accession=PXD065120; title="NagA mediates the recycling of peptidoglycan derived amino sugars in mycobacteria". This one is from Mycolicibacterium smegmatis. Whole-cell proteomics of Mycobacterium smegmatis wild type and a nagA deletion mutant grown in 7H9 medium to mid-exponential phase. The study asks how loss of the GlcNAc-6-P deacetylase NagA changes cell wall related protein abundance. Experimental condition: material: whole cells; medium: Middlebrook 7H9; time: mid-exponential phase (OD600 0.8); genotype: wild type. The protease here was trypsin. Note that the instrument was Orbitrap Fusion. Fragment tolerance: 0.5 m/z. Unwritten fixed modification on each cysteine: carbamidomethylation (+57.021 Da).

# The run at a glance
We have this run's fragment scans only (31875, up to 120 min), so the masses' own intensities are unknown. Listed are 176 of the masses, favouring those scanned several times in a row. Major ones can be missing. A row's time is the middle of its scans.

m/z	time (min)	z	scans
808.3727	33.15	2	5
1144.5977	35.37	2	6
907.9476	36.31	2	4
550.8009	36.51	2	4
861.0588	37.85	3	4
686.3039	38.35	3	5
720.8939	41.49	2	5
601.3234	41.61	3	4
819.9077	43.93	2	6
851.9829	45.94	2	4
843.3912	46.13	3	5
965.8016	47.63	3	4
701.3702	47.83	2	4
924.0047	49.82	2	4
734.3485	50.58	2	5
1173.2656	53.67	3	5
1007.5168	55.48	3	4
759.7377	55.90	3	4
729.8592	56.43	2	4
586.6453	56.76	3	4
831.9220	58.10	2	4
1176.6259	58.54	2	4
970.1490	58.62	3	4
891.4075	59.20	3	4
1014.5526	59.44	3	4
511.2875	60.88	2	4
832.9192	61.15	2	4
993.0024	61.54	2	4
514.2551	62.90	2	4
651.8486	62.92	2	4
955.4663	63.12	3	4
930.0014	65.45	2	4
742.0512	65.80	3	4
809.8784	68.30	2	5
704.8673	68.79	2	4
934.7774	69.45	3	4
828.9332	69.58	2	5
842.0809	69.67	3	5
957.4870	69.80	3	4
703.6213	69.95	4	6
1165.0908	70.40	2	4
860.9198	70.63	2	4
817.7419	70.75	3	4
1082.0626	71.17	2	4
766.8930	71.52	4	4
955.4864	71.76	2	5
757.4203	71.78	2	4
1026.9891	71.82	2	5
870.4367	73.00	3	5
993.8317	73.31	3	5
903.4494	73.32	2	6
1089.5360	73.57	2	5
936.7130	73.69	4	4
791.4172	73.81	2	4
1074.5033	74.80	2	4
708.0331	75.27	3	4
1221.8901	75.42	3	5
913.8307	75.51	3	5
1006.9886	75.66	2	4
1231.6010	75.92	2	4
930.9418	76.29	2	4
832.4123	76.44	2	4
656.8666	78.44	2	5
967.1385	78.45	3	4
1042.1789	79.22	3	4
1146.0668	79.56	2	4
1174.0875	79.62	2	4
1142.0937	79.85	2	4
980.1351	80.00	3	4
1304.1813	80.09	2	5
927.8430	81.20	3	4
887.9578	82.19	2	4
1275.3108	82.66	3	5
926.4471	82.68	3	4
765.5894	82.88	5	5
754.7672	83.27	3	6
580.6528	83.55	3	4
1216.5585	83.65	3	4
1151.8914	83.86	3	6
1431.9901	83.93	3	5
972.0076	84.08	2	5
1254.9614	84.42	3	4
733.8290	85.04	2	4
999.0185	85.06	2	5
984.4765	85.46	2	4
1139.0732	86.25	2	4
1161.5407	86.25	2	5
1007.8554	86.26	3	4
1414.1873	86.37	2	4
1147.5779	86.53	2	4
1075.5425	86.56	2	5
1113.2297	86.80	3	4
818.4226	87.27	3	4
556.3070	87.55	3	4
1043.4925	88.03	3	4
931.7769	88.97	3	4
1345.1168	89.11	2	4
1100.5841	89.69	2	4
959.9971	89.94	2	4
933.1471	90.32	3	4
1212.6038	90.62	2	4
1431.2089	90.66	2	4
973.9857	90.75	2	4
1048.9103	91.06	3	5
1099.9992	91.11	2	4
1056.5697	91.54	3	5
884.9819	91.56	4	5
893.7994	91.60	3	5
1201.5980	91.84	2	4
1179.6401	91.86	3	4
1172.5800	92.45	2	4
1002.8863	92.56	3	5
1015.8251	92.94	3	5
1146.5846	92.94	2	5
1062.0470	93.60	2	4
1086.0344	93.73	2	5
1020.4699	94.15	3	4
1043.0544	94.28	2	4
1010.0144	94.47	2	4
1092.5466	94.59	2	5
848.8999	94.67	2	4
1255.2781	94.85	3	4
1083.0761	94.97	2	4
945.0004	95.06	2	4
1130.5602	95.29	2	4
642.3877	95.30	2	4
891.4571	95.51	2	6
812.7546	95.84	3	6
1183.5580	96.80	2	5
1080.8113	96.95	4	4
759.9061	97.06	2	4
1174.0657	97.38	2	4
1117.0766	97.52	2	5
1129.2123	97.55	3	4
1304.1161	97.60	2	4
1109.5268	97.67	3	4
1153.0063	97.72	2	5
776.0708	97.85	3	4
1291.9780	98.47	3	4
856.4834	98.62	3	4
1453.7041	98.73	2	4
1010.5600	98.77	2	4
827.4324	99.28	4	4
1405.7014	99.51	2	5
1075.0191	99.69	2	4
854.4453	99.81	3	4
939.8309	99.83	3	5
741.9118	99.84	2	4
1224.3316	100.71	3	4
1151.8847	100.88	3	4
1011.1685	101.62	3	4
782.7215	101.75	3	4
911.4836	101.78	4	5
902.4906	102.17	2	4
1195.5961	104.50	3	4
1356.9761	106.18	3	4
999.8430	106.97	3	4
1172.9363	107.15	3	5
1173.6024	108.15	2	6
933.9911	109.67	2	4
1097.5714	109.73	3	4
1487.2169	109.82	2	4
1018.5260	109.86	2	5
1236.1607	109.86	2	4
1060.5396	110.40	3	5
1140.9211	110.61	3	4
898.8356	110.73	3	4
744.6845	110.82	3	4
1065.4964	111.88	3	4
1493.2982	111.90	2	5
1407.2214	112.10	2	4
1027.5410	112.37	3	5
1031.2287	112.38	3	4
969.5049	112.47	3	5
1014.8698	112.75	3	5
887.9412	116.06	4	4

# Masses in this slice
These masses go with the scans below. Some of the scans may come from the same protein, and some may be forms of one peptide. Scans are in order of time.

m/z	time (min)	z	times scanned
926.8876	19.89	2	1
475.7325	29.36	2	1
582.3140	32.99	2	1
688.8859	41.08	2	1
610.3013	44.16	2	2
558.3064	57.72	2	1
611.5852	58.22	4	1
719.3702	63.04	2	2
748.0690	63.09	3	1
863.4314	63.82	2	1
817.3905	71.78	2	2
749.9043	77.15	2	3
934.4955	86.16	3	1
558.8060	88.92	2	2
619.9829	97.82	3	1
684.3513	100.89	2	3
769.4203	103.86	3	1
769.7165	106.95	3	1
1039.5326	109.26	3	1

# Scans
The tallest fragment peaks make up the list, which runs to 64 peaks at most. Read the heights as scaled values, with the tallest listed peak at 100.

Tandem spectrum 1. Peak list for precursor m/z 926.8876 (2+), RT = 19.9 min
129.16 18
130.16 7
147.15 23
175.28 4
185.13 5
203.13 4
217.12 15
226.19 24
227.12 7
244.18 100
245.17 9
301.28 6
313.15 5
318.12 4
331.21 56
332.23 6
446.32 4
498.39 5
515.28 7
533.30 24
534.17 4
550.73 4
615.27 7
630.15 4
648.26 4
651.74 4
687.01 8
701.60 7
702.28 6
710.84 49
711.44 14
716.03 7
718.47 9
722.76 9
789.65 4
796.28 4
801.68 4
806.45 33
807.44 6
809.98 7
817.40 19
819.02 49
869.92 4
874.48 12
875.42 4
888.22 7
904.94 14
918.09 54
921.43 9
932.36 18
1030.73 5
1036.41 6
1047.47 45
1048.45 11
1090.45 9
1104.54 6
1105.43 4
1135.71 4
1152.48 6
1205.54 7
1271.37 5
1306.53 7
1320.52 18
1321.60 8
Putative peptide: TDTDERVDDGTDSDSPK, almost certain, 99%
Marked peaks:
147.15 → y1
244.18 → y2
331.21 → y3
446.32 → y4
533.30 → y5
648.26 → y6
806.45 → y8
921.43 → y9
1036.41 → y10
710.84 → y13++
819.02 → y15++
217.12 → b2
318.12 → b3
718.47 → b6
817.40 → b7
932.36 → b8
1047.47 → b9
1104.54 → b10
1205.54 → b11
1320.52 → b12
129.16 → y1-H2O
226.19 → y2-H2O
313.15 → y3-H2O
515.28 → y5-H2O
918.09 → prec-H2O++
807.44 → y8 iso1
1048.45 → b9 iso1
1105.43 → b10 iso1
1321.60 → b12 iso1

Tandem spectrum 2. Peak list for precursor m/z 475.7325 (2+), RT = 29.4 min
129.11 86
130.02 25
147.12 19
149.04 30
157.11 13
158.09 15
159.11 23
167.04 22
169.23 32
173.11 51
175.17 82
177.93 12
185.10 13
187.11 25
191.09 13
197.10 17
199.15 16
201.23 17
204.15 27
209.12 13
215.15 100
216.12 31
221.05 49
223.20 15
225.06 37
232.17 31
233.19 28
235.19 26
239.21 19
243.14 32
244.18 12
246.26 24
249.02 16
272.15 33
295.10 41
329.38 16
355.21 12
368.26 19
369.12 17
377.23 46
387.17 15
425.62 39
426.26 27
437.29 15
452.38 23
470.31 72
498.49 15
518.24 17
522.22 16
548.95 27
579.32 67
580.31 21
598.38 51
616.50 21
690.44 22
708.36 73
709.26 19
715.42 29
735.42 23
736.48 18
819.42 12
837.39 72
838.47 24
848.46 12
Putative peptide: IEEGAFER, almost certain, 99%
Marked peaks:
175.17 → y1
522.22 → y4
579.32 → y5
708.36 → y6
837.39 → y7
243.14 → b2
157.11 → y1-H2O
158.09 → y1-NH3
819.42 → y7-H2O
225.06 → b2-H2O
215.15 → a2
580.31 → y5 iso1
709.26 → y6 iso1
838.47 → y7 iso1

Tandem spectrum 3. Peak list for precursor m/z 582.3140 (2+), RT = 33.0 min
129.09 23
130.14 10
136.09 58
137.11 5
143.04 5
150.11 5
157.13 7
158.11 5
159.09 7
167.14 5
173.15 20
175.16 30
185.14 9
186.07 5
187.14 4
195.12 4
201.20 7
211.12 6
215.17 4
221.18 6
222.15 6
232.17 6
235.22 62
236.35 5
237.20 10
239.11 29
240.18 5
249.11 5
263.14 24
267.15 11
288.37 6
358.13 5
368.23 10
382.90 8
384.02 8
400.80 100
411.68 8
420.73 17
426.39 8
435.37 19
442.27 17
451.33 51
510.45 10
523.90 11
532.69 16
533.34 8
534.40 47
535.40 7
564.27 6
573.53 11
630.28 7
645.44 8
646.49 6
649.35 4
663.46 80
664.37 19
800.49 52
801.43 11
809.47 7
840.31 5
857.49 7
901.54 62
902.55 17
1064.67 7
Putative peptide: VYTHEVFIR, almost certain, 99%
Marked peaks:
175.16 → y1
288.37 → y2
435.37 → y3
534.40 → y4
663.46 → y5
800.49 → y6
400.80 → y6++
901.54 → y7
451.33 → y7++
1064.67 → y8
532.69 → y8++
263.14 → b2
630.28 → b5
157.13 → y1-H2O
645.44 → y5-H2O
442.27 → y7-H2O++
523.90 → y8-H2O++
235.22 → a2
573.53 → prec-H2O++
136.09 → imm Y
535.40 → y4 iso1
664.37 → y5 iso1
801.43 → y6 iso1
902.55 → y7 iso1

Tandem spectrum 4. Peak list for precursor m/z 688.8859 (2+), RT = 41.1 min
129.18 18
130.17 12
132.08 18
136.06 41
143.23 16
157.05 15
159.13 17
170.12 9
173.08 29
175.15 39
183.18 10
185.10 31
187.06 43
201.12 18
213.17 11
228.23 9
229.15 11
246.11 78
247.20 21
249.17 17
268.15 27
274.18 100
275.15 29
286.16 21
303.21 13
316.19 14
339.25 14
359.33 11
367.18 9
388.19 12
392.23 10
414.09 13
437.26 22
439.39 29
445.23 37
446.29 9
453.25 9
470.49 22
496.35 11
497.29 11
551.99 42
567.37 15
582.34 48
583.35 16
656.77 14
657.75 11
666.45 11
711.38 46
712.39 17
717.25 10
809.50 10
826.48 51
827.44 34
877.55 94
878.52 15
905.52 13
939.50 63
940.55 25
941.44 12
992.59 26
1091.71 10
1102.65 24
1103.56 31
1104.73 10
Putative peptide: LATVDPNVAHALR, almost certain, 98%
Marked peaks:
175.15 → y1
359.33 → y3
496.35 → y4
567.37 → y5
666.45 → y6
877.55 → y8
439.39 → y8++
992.59 → y9
1091.71 → y10
185.10 → b2
286.16 → b3
711.38 → b7
268.15 → b3-H2O
367.18 → b4-H2O
157.05 → y1-H2O or a2
712.39 → b7 iso1
878.52 → y8 iso1

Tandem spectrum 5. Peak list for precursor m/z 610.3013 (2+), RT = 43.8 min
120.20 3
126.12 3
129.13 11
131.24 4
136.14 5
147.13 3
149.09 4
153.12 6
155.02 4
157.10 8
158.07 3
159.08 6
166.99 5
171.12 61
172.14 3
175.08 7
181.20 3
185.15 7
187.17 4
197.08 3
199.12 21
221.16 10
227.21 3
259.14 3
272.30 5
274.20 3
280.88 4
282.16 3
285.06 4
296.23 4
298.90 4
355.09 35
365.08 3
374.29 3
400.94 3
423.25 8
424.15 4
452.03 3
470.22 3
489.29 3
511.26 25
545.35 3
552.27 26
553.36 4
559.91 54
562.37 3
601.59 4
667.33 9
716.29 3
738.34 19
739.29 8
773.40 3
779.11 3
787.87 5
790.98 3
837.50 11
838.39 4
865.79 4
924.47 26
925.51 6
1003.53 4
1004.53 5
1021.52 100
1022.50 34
Putative peptide: TPPSVADEFTR, almost certain, 99%
Marked peaks:
175.08 → y1
423.25 → y3
552.27 → y4
667.33 → y5
738.34 → y6
837.50 → y7
924.47 → y8
1021.52 → y9
511.26 → y9++
559.91 → y10++
199.12 → b2
296.23 → b3
553.36 → b6
157.10 → y1-H2O
259.14 → y2-NH3
1003.53 → y9-H2O
1004.53 → y9-NH3
181.20 → b2-H2O
171.12 → a2
120.20 → imm F
739.29 → y6 iso1
838.39 → y7 iso1
925.51 → y8 iso1
1022.50 → y9 iso1

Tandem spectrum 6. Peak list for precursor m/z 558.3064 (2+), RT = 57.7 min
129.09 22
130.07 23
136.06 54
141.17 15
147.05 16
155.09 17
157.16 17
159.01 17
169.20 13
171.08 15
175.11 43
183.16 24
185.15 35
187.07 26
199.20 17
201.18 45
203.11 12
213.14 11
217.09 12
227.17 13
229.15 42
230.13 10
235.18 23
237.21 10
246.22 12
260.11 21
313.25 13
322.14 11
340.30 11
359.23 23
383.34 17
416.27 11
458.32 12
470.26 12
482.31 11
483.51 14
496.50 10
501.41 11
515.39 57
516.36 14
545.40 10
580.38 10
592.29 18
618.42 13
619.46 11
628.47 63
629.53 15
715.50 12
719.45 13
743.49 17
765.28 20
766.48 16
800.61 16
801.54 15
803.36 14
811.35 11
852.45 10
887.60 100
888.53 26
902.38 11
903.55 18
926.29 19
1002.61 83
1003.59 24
Putative peptide: IDSGDLGVLAR, almost certain, 99%
Marked peaks:
175.11 → y1
246.22 → y2
359.23 → y3
458.32 → y4
515.39 → y5
628.47 → y6
743.49 → y7
800.61 → y8
887.60 → y9
1002.61 → y10
229.15 → b2
157.16 → y1-H2O
470.26 → b5-H2O
852.45 → b9-H2O
201.18 → a2
516.36 → y5 iso1
629.53 → y6 iso1
888.53 → y9 iso1
1003.59 → y10 iso1

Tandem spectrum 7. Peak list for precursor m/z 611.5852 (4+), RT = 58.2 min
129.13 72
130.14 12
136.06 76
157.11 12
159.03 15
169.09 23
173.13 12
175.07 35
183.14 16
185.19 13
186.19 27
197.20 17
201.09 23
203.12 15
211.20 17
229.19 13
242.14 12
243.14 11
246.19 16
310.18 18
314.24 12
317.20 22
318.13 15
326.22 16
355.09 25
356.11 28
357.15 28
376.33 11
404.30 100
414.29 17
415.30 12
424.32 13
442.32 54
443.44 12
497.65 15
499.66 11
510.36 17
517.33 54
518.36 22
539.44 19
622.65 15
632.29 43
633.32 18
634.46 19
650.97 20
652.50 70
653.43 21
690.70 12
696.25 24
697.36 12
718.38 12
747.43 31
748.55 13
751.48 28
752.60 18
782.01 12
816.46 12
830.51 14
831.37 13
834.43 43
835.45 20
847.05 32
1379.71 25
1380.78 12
Putative peptide: KLTVPLVAGGKPVEGYSDDLSAAR, almost certain, 99%
Marked peaks:
175.07 → y1
246.19 → y2
317.20 → y3
404.30 → y4
517.33 → y5
632.29 → y6
747.43 → y7
834.43 → y8
1379.71 → y13
690.70 → y13++
847.05 → y17++
242.14 → b2
442.32 → b4
539.44 → b5
652.50 → b6
751.48 → b7
376.33 → b7++
157.11 → y1-H2O
229.19 → y2-NH3
816.46 → y8-H2O
326.22 → b3-NH3
424.32 → b4-H2O
634.46 → b6-H2O
414.29 → a4
136.06 → imm Y
443.44 → b4 iso1
518.36 → y5 iso1
633.32 → y6 iso1
653.43 → b6 iso1
748.55 → y7 iso1
835.45 → y8 iso1
1380.78 → y13 iso1

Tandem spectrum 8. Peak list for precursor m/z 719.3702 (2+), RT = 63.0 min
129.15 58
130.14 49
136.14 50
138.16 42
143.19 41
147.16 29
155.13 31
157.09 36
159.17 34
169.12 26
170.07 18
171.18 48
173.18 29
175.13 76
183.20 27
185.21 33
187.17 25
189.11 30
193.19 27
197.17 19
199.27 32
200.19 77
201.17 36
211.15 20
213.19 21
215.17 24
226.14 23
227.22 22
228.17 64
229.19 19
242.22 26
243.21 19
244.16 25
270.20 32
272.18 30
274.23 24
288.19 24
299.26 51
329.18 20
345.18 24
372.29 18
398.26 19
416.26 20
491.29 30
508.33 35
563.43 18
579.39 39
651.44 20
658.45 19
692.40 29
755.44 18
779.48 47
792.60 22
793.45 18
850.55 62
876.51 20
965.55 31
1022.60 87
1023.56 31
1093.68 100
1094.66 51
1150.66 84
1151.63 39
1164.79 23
Putative peptide: STVGAGDASLAGYLR, almost certain, 99%
Marked peaks:
175.13 → y1
508.33 → y4
579.39 → y5
692.40 → y6
779.48 → y7
850.55 → y8
965.55 → y9
1022.60 → y10
1093.68 → y11
1150.66 → y12
189.11 → b2
345.18 → b4
416.26 → b5
157.09 → y1-H2O
171.18 → b2-H2O
398.26 → b5-H2O
270.20 → b3-H2O or y2-H2O
288.19 → b3 or y2
136.14 → imm Y
1023.56 → y10 iso1
1094.66 → y11 iso1
1151.63 → y12 iso1

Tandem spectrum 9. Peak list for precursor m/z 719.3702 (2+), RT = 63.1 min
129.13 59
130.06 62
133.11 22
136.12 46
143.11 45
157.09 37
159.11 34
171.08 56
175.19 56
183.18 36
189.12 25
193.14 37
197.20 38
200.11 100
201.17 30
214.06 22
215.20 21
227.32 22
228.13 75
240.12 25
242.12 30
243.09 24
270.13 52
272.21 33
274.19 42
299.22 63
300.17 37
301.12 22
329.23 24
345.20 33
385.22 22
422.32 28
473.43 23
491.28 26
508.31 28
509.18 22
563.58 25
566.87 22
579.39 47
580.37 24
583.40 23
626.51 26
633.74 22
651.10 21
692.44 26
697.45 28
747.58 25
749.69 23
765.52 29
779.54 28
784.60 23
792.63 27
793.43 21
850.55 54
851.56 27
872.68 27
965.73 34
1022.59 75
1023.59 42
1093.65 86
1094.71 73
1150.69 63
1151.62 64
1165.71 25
The same precursor as scan 8 and at about the same time. Shared peaks include that scan's y5, y6, y7, y8, y9, y10, y11 and y12.
Putative peptide: STVGAGDASLAGYLR, almost certain, 99%
Marked peaks:
175.19 → y1
508.31 → y4
579.39 → y5
692.44 → y6
779.54 → y7
850.55 → y8
965.73 → y9
1022.59 → y10
1093.65 → y11
1150.69 → y12
189.12 → b2
345.20 → b4
473.43 → b6
157.09 → y1-H2O
491.28 → y4-NH3
171.08 → b2-H2O
270.13 → b3-H2O or y2-H2O
136.12 → imm Y
851.56 → y8 iso1
1023.59 → y10 iso1
1094.71 → y11 iso1

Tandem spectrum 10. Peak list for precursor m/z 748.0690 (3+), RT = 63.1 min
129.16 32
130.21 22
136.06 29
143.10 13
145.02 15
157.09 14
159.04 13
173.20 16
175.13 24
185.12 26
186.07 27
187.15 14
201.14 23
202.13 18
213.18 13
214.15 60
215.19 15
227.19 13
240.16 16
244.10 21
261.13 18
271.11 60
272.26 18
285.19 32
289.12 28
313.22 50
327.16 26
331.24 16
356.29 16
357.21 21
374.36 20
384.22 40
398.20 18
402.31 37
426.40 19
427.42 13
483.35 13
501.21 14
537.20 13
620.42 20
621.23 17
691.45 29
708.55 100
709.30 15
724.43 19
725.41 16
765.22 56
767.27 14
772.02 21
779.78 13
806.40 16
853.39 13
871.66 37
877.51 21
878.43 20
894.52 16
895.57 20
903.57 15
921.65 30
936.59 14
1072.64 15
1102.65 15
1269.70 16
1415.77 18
Putative peptide: SGGSIVNVLPESAKEGSVEAAIK, almost certain, 99%
Marked peaks:
331.24 → y3
402.31 → y4
903.57 → y9
1102.65 → y11
1415.77 → y14
708.55 → y14++
765.22 → y15++
871.66 → y17++
145.02 → b2
289.12 → b4
501.21 → b6
129.16 → y1-H2O
313.22 → y3-H2O
271.11 → b4-H2O
483.35 → b6-H2O
261.13 → a4
384.22 → y4-H2O or b5-H2O

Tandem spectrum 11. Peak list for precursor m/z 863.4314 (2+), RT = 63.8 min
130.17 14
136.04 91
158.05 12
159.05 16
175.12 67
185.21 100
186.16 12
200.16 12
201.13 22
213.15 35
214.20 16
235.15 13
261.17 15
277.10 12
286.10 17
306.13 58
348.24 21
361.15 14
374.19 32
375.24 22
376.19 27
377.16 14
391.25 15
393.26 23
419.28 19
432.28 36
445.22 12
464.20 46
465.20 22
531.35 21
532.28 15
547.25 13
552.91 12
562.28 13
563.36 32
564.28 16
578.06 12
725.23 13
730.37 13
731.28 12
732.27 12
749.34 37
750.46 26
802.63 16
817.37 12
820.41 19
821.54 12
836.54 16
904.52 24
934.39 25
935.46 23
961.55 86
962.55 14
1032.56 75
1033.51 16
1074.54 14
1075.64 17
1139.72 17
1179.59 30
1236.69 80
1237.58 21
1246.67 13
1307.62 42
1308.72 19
Putative peptide: AAYLAGFAGSSNLEAQR, almost certain, 99%
Marked peaks:
175.12 → y1
374.19 → y3
730.37 → y6
817.37 → y7
904.52 → y8
961.55 → y9
1032.56 → y10
1179.59 → y11
1236.69 → y12
1307.62 → y13
306.13 → b3
419.28 → b4
547.25 → b6
391.25 → a4
136.04 → imm Y
962.55 → y9 iso1
1033.51 → y10 iso1
1237.58 → y12 iso1
1308.72 → y13 iso1

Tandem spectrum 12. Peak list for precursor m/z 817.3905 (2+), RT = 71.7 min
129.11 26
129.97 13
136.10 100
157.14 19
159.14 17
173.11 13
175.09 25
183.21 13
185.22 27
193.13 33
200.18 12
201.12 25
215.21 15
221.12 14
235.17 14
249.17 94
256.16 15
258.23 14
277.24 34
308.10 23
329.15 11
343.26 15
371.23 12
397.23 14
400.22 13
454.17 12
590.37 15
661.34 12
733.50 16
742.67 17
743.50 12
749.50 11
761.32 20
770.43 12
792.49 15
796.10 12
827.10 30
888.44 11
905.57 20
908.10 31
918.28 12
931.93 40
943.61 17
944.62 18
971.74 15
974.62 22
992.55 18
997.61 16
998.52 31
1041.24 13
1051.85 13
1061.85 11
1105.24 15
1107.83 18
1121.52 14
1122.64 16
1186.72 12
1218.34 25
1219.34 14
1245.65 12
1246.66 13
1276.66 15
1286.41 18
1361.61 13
Putative peptide: ALADAAETVMADGVGDK, highly likely, 90%
Marked peaks:
590.37 → y6
661.34 → y7
792.49 → y8
992.55 → y10
1121.52 → y11
185.22 → b2
256.16 → b3
371.23 → b4
129.11 → y1-H2O
400.22 → y4-H2O
1245.65 → y13-H2O
1361.61 → y14-NH3
157.14 → a2
343.26 → a4

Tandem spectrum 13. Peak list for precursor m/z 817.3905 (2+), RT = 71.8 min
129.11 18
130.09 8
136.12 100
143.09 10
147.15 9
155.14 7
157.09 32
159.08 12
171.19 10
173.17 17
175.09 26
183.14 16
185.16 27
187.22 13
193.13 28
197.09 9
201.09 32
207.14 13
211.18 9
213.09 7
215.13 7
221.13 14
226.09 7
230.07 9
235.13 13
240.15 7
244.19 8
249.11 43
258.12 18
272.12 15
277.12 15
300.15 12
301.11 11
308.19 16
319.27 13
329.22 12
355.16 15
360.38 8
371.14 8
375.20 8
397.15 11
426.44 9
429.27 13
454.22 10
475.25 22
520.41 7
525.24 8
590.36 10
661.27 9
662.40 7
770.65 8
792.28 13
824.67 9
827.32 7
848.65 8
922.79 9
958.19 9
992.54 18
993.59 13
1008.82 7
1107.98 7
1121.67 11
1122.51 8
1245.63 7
Same precursor as scan 12 and at about the same time. Recurring here: scan 12's b2, b4, y6, y7, y8, y10 and y11.
Putative peptide: ALADAAETVMADGVGDK, almost certain, 99%
Marked peaks:
147.15 → y1
319.27 → y3
475.25 → y5
590.36 → y6
661.27 → y7
792.28 → y8
992.54 → y10
1121.67 → y11
185.16 → b2
371.14 → b4
129.11 → y1-H2O
244.19 → y2-H2O
1245.63 → y13-H2O
157.09 → a2
993.59 → y10 iso1
1122.51 → y11 iso1

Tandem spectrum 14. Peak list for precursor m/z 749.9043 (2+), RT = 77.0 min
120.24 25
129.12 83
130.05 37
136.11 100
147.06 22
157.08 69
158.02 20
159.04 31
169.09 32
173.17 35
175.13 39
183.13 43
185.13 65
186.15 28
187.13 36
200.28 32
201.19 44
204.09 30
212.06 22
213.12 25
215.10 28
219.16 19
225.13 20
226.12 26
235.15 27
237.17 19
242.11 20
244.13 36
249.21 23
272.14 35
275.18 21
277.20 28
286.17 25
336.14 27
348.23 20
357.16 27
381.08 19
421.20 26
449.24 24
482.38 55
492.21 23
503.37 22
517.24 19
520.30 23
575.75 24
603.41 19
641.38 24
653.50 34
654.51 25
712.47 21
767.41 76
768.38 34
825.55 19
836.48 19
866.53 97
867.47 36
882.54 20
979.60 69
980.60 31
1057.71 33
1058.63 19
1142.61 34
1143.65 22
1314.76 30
Putative peptide: ALGDYLVNGNPLPR, almost certain, 99%
Marked peaks:
175.13 → y1
272.14 → y2
482.38 → y4
653.50 → y6
767.41 → y7
866.53 → y8
979.60 → y9
1142.61 → y10
1314.76 → y12
185.13 → b2
242.11 → b3
357.16 → b4
520.30 → b5
225.13 → b3-NH3
492.21 → a5
157.08 → a2 or y1-H2O
136.11 → imm Y
768.38 → y7 iso1
867.47 → y8 iso1
980.60 → y9 iso1
1143.65 → y10 iso1

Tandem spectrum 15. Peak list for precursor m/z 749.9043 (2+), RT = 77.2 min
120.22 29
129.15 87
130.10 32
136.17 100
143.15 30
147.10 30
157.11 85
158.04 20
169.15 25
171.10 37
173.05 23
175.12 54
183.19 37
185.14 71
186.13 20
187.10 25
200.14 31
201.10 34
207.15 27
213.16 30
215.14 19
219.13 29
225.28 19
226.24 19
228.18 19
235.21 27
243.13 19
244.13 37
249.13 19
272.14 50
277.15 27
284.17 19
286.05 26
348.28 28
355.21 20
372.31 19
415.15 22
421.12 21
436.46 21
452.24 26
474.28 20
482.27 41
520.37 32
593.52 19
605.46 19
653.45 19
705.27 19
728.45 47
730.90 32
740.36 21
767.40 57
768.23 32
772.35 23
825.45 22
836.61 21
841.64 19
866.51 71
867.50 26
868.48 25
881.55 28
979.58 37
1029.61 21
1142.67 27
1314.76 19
Same precursor as scan 14 and at about the same time. Recurring here: scan 14's y2, y4, y6, y7, y8, y9, y10 and y12.
Putative peptide: ALGDYLVNGNPLPR, almost certain, 99%
Marked peaks:
175.12 → y1
272.14 → y2
482.27 → y4
653.45 → y6
767.40 → y7
866.51 → y8
979.58 → y9
1142.67 → y10
1314.76 → y12
185.14 → b2
520.37 → b5
157.11 → a2
136.17 → imm Y
768.23 → y7 iso1
867.50 → y8 iso1

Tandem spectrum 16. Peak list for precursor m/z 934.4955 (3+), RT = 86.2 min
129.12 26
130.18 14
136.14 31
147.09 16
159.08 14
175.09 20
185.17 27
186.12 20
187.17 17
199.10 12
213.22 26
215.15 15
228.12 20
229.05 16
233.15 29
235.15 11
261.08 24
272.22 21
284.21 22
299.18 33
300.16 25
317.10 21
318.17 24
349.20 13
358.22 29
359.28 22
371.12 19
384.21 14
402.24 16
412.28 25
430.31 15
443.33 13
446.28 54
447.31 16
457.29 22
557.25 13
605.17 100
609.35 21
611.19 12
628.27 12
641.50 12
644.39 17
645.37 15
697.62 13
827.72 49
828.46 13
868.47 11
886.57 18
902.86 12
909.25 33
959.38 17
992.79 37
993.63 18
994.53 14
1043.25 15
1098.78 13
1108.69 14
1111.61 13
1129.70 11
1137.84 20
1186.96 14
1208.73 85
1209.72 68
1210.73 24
Putative peptide: ASGTIVEEVVYPYGKPPQIESPLTAR, almost certain, 99%
Marked peaks:
175.09 → y1
557.25 → y5
644.39 → y6
1111.61 → y10
1208.73 → y11
605.17 → y11++
697.62 → y13++
827.72 → y15++
909.25 → y16++
1186.96 → y21++
159.08 → b2
317.10 → b4
430.31 → b5
228.12 → y2-H2O
299.18 → b4-H2O
412.28 → b5-H2O
402.24 → a5
868.47 → b9-H2O or y8-H2O
886.57 → y8 or b9
136.14 → imm Y
1209.72 → y11 iso1

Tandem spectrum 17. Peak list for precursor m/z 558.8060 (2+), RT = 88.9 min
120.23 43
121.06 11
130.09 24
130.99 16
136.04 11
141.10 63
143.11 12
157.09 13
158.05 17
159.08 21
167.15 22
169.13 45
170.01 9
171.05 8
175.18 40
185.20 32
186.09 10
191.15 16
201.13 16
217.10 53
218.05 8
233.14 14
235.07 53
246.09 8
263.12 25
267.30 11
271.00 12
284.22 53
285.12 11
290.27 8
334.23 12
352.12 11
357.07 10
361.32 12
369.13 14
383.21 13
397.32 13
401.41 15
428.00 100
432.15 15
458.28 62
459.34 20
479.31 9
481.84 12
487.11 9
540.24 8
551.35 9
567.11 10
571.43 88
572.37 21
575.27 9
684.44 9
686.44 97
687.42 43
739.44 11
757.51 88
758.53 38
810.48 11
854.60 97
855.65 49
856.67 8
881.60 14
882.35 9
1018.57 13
Putative peptide: FDPADLGLLR, almost certain, 99%
Marked peaks:
175.18 → y1
401.41 → y3
458.28 → y4
571.43 → y5
686.44 → y6
757.51 → y7
854.60 → y8
428.00 → y8++
263.12 → b2
157.09 → y1-H2O
739.44 → y7-H2O
235.07 → a2
459.34 → y4 iso1
572.37 → y5 iso1
687.42 → y6 iso1
758.53 → y7 iso1
855.65 → y8 iso1

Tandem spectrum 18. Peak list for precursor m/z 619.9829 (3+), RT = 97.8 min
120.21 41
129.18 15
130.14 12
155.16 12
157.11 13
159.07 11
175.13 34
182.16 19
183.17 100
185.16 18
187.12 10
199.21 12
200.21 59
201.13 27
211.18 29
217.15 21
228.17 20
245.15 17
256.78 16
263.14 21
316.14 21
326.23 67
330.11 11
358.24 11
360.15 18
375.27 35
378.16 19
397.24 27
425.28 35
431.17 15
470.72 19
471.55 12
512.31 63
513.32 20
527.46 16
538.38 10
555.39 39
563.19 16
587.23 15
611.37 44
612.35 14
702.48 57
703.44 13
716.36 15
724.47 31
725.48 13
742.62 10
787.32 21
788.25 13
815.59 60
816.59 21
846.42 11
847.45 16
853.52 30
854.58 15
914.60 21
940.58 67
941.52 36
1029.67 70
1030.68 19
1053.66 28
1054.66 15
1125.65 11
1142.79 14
Putative peptide: QVFDDEALSELVHSIR, almost certain, 99%
Marked peaks:
175.13 → y1
512.31 → y4
256.78 → y4++
611.37 → y5
724.47 → y6
853.52 → y7
940.58 → y8
470.72 → y8++
1053.66 → y9
527.46 → y9++
563.19 → y10++
228.17 → b2
157.11 → y1-H2O
211.18 → b2-NH3
587.23 → b5-H2O
716.36 → b6-H2O
787.32 → b7-H2O
200.21 → a2
358.24 → b3-NH3 or y3-NH3
375.27 → y3 or b3
742.62 → y13++ or b13++
120.21 → imm F
513.32 → y4 iso1
612.35 → y5 iso1
725.48 → y6 iso1
788.25 → b7-H2O iso1
854.58 → y7 iso1
941.52 → y8 iso1
1054.66 → y9 iso1

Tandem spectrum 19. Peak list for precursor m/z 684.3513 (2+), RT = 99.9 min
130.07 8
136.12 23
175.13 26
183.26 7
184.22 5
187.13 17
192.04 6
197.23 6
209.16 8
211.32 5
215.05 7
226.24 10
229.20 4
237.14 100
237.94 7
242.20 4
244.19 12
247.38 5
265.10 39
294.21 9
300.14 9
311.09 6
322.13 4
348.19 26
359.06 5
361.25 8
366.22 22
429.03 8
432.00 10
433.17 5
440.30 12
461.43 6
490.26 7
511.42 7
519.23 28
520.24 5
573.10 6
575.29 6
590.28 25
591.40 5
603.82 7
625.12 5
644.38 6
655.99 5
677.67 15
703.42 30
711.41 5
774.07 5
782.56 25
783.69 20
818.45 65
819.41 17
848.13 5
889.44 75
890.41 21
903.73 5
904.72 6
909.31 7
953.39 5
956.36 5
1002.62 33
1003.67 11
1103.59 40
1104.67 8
Putative peptide: TYTLADLASAWR, almost certain, 99%
Marked peaks:
175.13 → y1
361.25 → y2
519.23 → y4
590.28 → y5
703.42 → y6
818.45 → y7
889.44 → y8
1002.62 → y9
1103.59 → y10
265.10 → b2
366.22 → b3
348.19 → b3-H2O
237.14 → a2
136.12 → imm Y
520.24 → y4 iso1
591.40 → y5 iso1
819.41 → y7 iso1
890.41 → y8 iso1
1003.67 → y9 iso1
1104.67 → y10 iso1

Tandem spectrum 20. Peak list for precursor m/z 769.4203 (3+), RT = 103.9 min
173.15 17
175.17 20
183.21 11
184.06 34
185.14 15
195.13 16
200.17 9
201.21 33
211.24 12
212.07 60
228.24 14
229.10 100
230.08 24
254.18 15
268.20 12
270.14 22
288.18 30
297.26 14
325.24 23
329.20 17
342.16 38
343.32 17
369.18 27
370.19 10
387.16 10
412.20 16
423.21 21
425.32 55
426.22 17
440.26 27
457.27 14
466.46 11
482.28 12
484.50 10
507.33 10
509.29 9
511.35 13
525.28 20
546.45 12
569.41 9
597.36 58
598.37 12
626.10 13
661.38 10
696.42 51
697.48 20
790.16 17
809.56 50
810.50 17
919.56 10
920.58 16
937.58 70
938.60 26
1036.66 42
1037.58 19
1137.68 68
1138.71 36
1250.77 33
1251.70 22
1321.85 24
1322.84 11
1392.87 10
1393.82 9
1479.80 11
Putative peptide: NNLDATVVSAALTVQIVGDHLR, almost certain, 99%
Marked peaks:
175.17 → y1
288.18 → y2
425.32 → y3
597.36 → y5
696.42 → y6
809.56 → y7
937.58 → y8
1036.66 → y9
1137.68 → y10
569.41 → y10++
1250.77 → y11
626.10 → y11++
1321.85 → y12
661.38 → y12++
1392.87 → y13
790.16 → y15++
229.10 → b2
342.16 → b3
457.27 → b4
919.56 → y8-H2O
920.58 → y8-NH3
212.07 → b2-NH3
325.24 → b3-NH3
440.26 → b4-NH3
511.35 → b5-NH3
201.21 → a2
1479.80 → y14 or b15-H2O
426.22 → y3 iso1
598.37 → y5 iso1
697.48 → y6 iso1
810.50 → y7 iso1
938.60 → y8 iso1
1037.58 → y9 iso1
1138.71 → y10 iso1
1251.70 → y11 iso1
1322.84 → y12 iso1
1393.82 → y13 iso1

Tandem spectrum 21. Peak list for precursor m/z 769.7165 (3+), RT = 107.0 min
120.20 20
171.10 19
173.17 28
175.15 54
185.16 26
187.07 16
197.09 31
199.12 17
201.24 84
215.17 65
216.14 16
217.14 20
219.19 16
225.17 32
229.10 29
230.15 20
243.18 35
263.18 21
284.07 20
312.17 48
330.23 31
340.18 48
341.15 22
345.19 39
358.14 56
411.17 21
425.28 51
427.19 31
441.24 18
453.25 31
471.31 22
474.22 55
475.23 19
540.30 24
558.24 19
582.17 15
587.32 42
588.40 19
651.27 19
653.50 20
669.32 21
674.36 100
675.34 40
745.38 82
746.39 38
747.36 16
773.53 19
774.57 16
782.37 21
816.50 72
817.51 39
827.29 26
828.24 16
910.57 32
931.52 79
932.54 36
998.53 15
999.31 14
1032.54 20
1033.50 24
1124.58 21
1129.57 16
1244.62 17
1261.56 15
Putative peptide: ELDIESIVFDNTDAASLEAVR, almost certain, 99%
Marked peaks:
175.15 → y1
345.19 → y3
173.17 → y3++
474.22 → y4
587.32 → y5
674.36 → y6
745.38 → y7
816.50 → y8
931.52 → y9
1032.54 → y10
1261.56 → y12
1033.50 → y19++
243.18 → b2
358.14 → b3
471.31 → b4
1129.57 → y11-NH3
453.25 → b4-H2O
582.17 → b5-H2O
669.32 → b6-H2O
215.17 → a2
330.23 → a3
120.20 → imm F
475.23 → y4 iso1
588.40 → y5 iso1
675.34 → y6 iso1
932.54 → y9 iso1

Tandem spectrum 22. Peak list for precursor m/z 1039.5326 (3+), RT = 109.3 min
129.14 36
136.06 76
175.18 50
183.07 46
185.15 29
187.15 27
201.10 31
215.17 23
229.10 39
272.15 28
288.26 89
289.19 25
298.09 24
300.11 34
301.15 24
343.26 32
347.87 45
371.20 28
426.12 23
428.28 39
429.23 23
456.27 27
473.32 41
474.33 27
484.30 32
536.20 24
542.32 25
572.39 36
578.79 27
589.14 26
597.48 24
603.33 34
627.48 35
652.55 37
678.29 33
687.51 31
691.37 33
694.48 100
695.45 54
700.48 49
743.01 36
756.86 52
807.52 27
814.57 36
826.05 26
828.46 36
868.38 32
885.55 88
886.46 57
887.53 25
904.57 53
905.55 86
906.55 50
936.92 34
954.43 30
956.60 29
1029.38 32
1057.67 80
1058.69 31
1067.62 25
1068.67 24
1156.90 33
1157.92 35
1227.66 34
Putative peptide: QAGHVDGYGSPMAQLYLTAVTAGILEAINR, highly likely, 90%
Marked peaks:
175.18 → y1
289.19 → y2
473.32 → y4
885.55 → y8
956.60 → y9
1057.67 → y10
1156.90 → y11
1227.66 → y12
700.48 → b14++
756.86 → b15++
272.15 → y2-NH3
456.27 → y4-NH3
229.10 → a3
828.46 → b8 or y7
954.43 → b10-H2O or y27+++
136.06 → imm Y
886.46 → y8 iso1
1058.69 → y10 iso1

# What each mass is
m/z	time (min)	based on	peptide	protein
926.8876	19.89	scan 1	TDTDERVDDGTDSDSPK	DUF3039 domain-containing protein (I7G9C9)
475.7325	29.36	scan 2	IEEGAFER	Dibenzothiophene monooxygenase (I7FP17)
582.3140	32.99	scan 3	VYTHEVFIR	Dibenzothiophene monooxygenase (I7FP17)
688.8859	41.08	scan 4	LATVDPNVAHALR	Dibenzothiophene monooxygenase (I7FP17)
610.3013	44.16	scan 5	TPPSVADEFTR	Short chain dehydrogenase (A0QYD4)
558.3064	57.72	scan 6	IDSGDLGVLAR	Nicotinate phosphoribosyltransferase (I7G6B0)
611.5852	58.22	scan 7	KLTVPLVAGGKPVEGYSDDLSAAR	Nicotinate phosphoribosyltransferase (I7G6B0)
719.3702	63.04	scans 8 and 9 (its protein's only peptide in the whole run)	STVGAGDASLAGYLR	1-phosphofructokinase (A0QNL4) (rests on one peptide)
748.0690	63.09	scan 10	SGGSIVNVLPESAKEGSVEAAIK	Short chain dehydrogenase (A0QYD4)
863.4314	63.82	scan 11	AAYLAGFAGSSNLEAQR	Nicotinate phosphoribosyltransferase (I7G6B0)
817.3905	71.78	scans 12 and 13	ALADAAETVMADGVGDK	Dibenzothiophene monooxygenase (I7FP17)
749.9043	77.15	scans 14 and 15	ALGDYLVNGNPLPR	Dibenzothiophene monooxygenase (I7FP17)
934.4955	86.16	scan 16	ASGTIVEEVVYPYGKPPQIESPLTAR	Nicotinate phosphoribosyltransferase (I7G6B0)
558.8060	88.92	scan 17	FDPADLGLLR	Nicotinate phosphoribosyltransferase (I7G6B0)
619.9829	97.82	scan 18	QVFDDEALSELVHSIR	parB
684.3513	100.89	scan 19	TYTLADLASAWR	Short chain dehydrogenase (A0QYD4)
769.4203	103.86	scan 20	NNLDATVVSAALTVQIVGDHLR	Short chain dehydrogenase (A0QYD4)
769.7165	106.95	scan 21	ELDIESIVFDNTDAASLEAVR	Short chain dehydrogenase (A0QYD4)
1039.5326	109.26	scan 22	QAGHVDGYGSPMAQLYLTAVTAGILEAINR	Dibenzothiophene monooxygenase (I7FP17)

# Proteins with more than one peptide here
- Scans 2, 3, 4, 12, 13, 14, 15 and 22: 6 peptides of Dibenzothiophene monooxygenase (MSMEI_3985, I7FP17). These scans cover residues 29-36, 81-93, 222-260, 311-327 and 392-405 of its 409 residues.
- Scans 5, 10, 19, 20 and 21: 5 peptides of Short chain dehydrogenase (MSMEG_3619, A0QYD4). These scans cover residues 44-64, 89-145 and 185-195 of its 223 residues.
- Scans 6, 7, 11, 16 and 17: 5 peptides of Nicotinate phosphoribosyltransferase (MSMEI_4784, I7G6B0). These scans cover residues 61-70, 167-183, 253-263 and 352-401 of its 434 residues.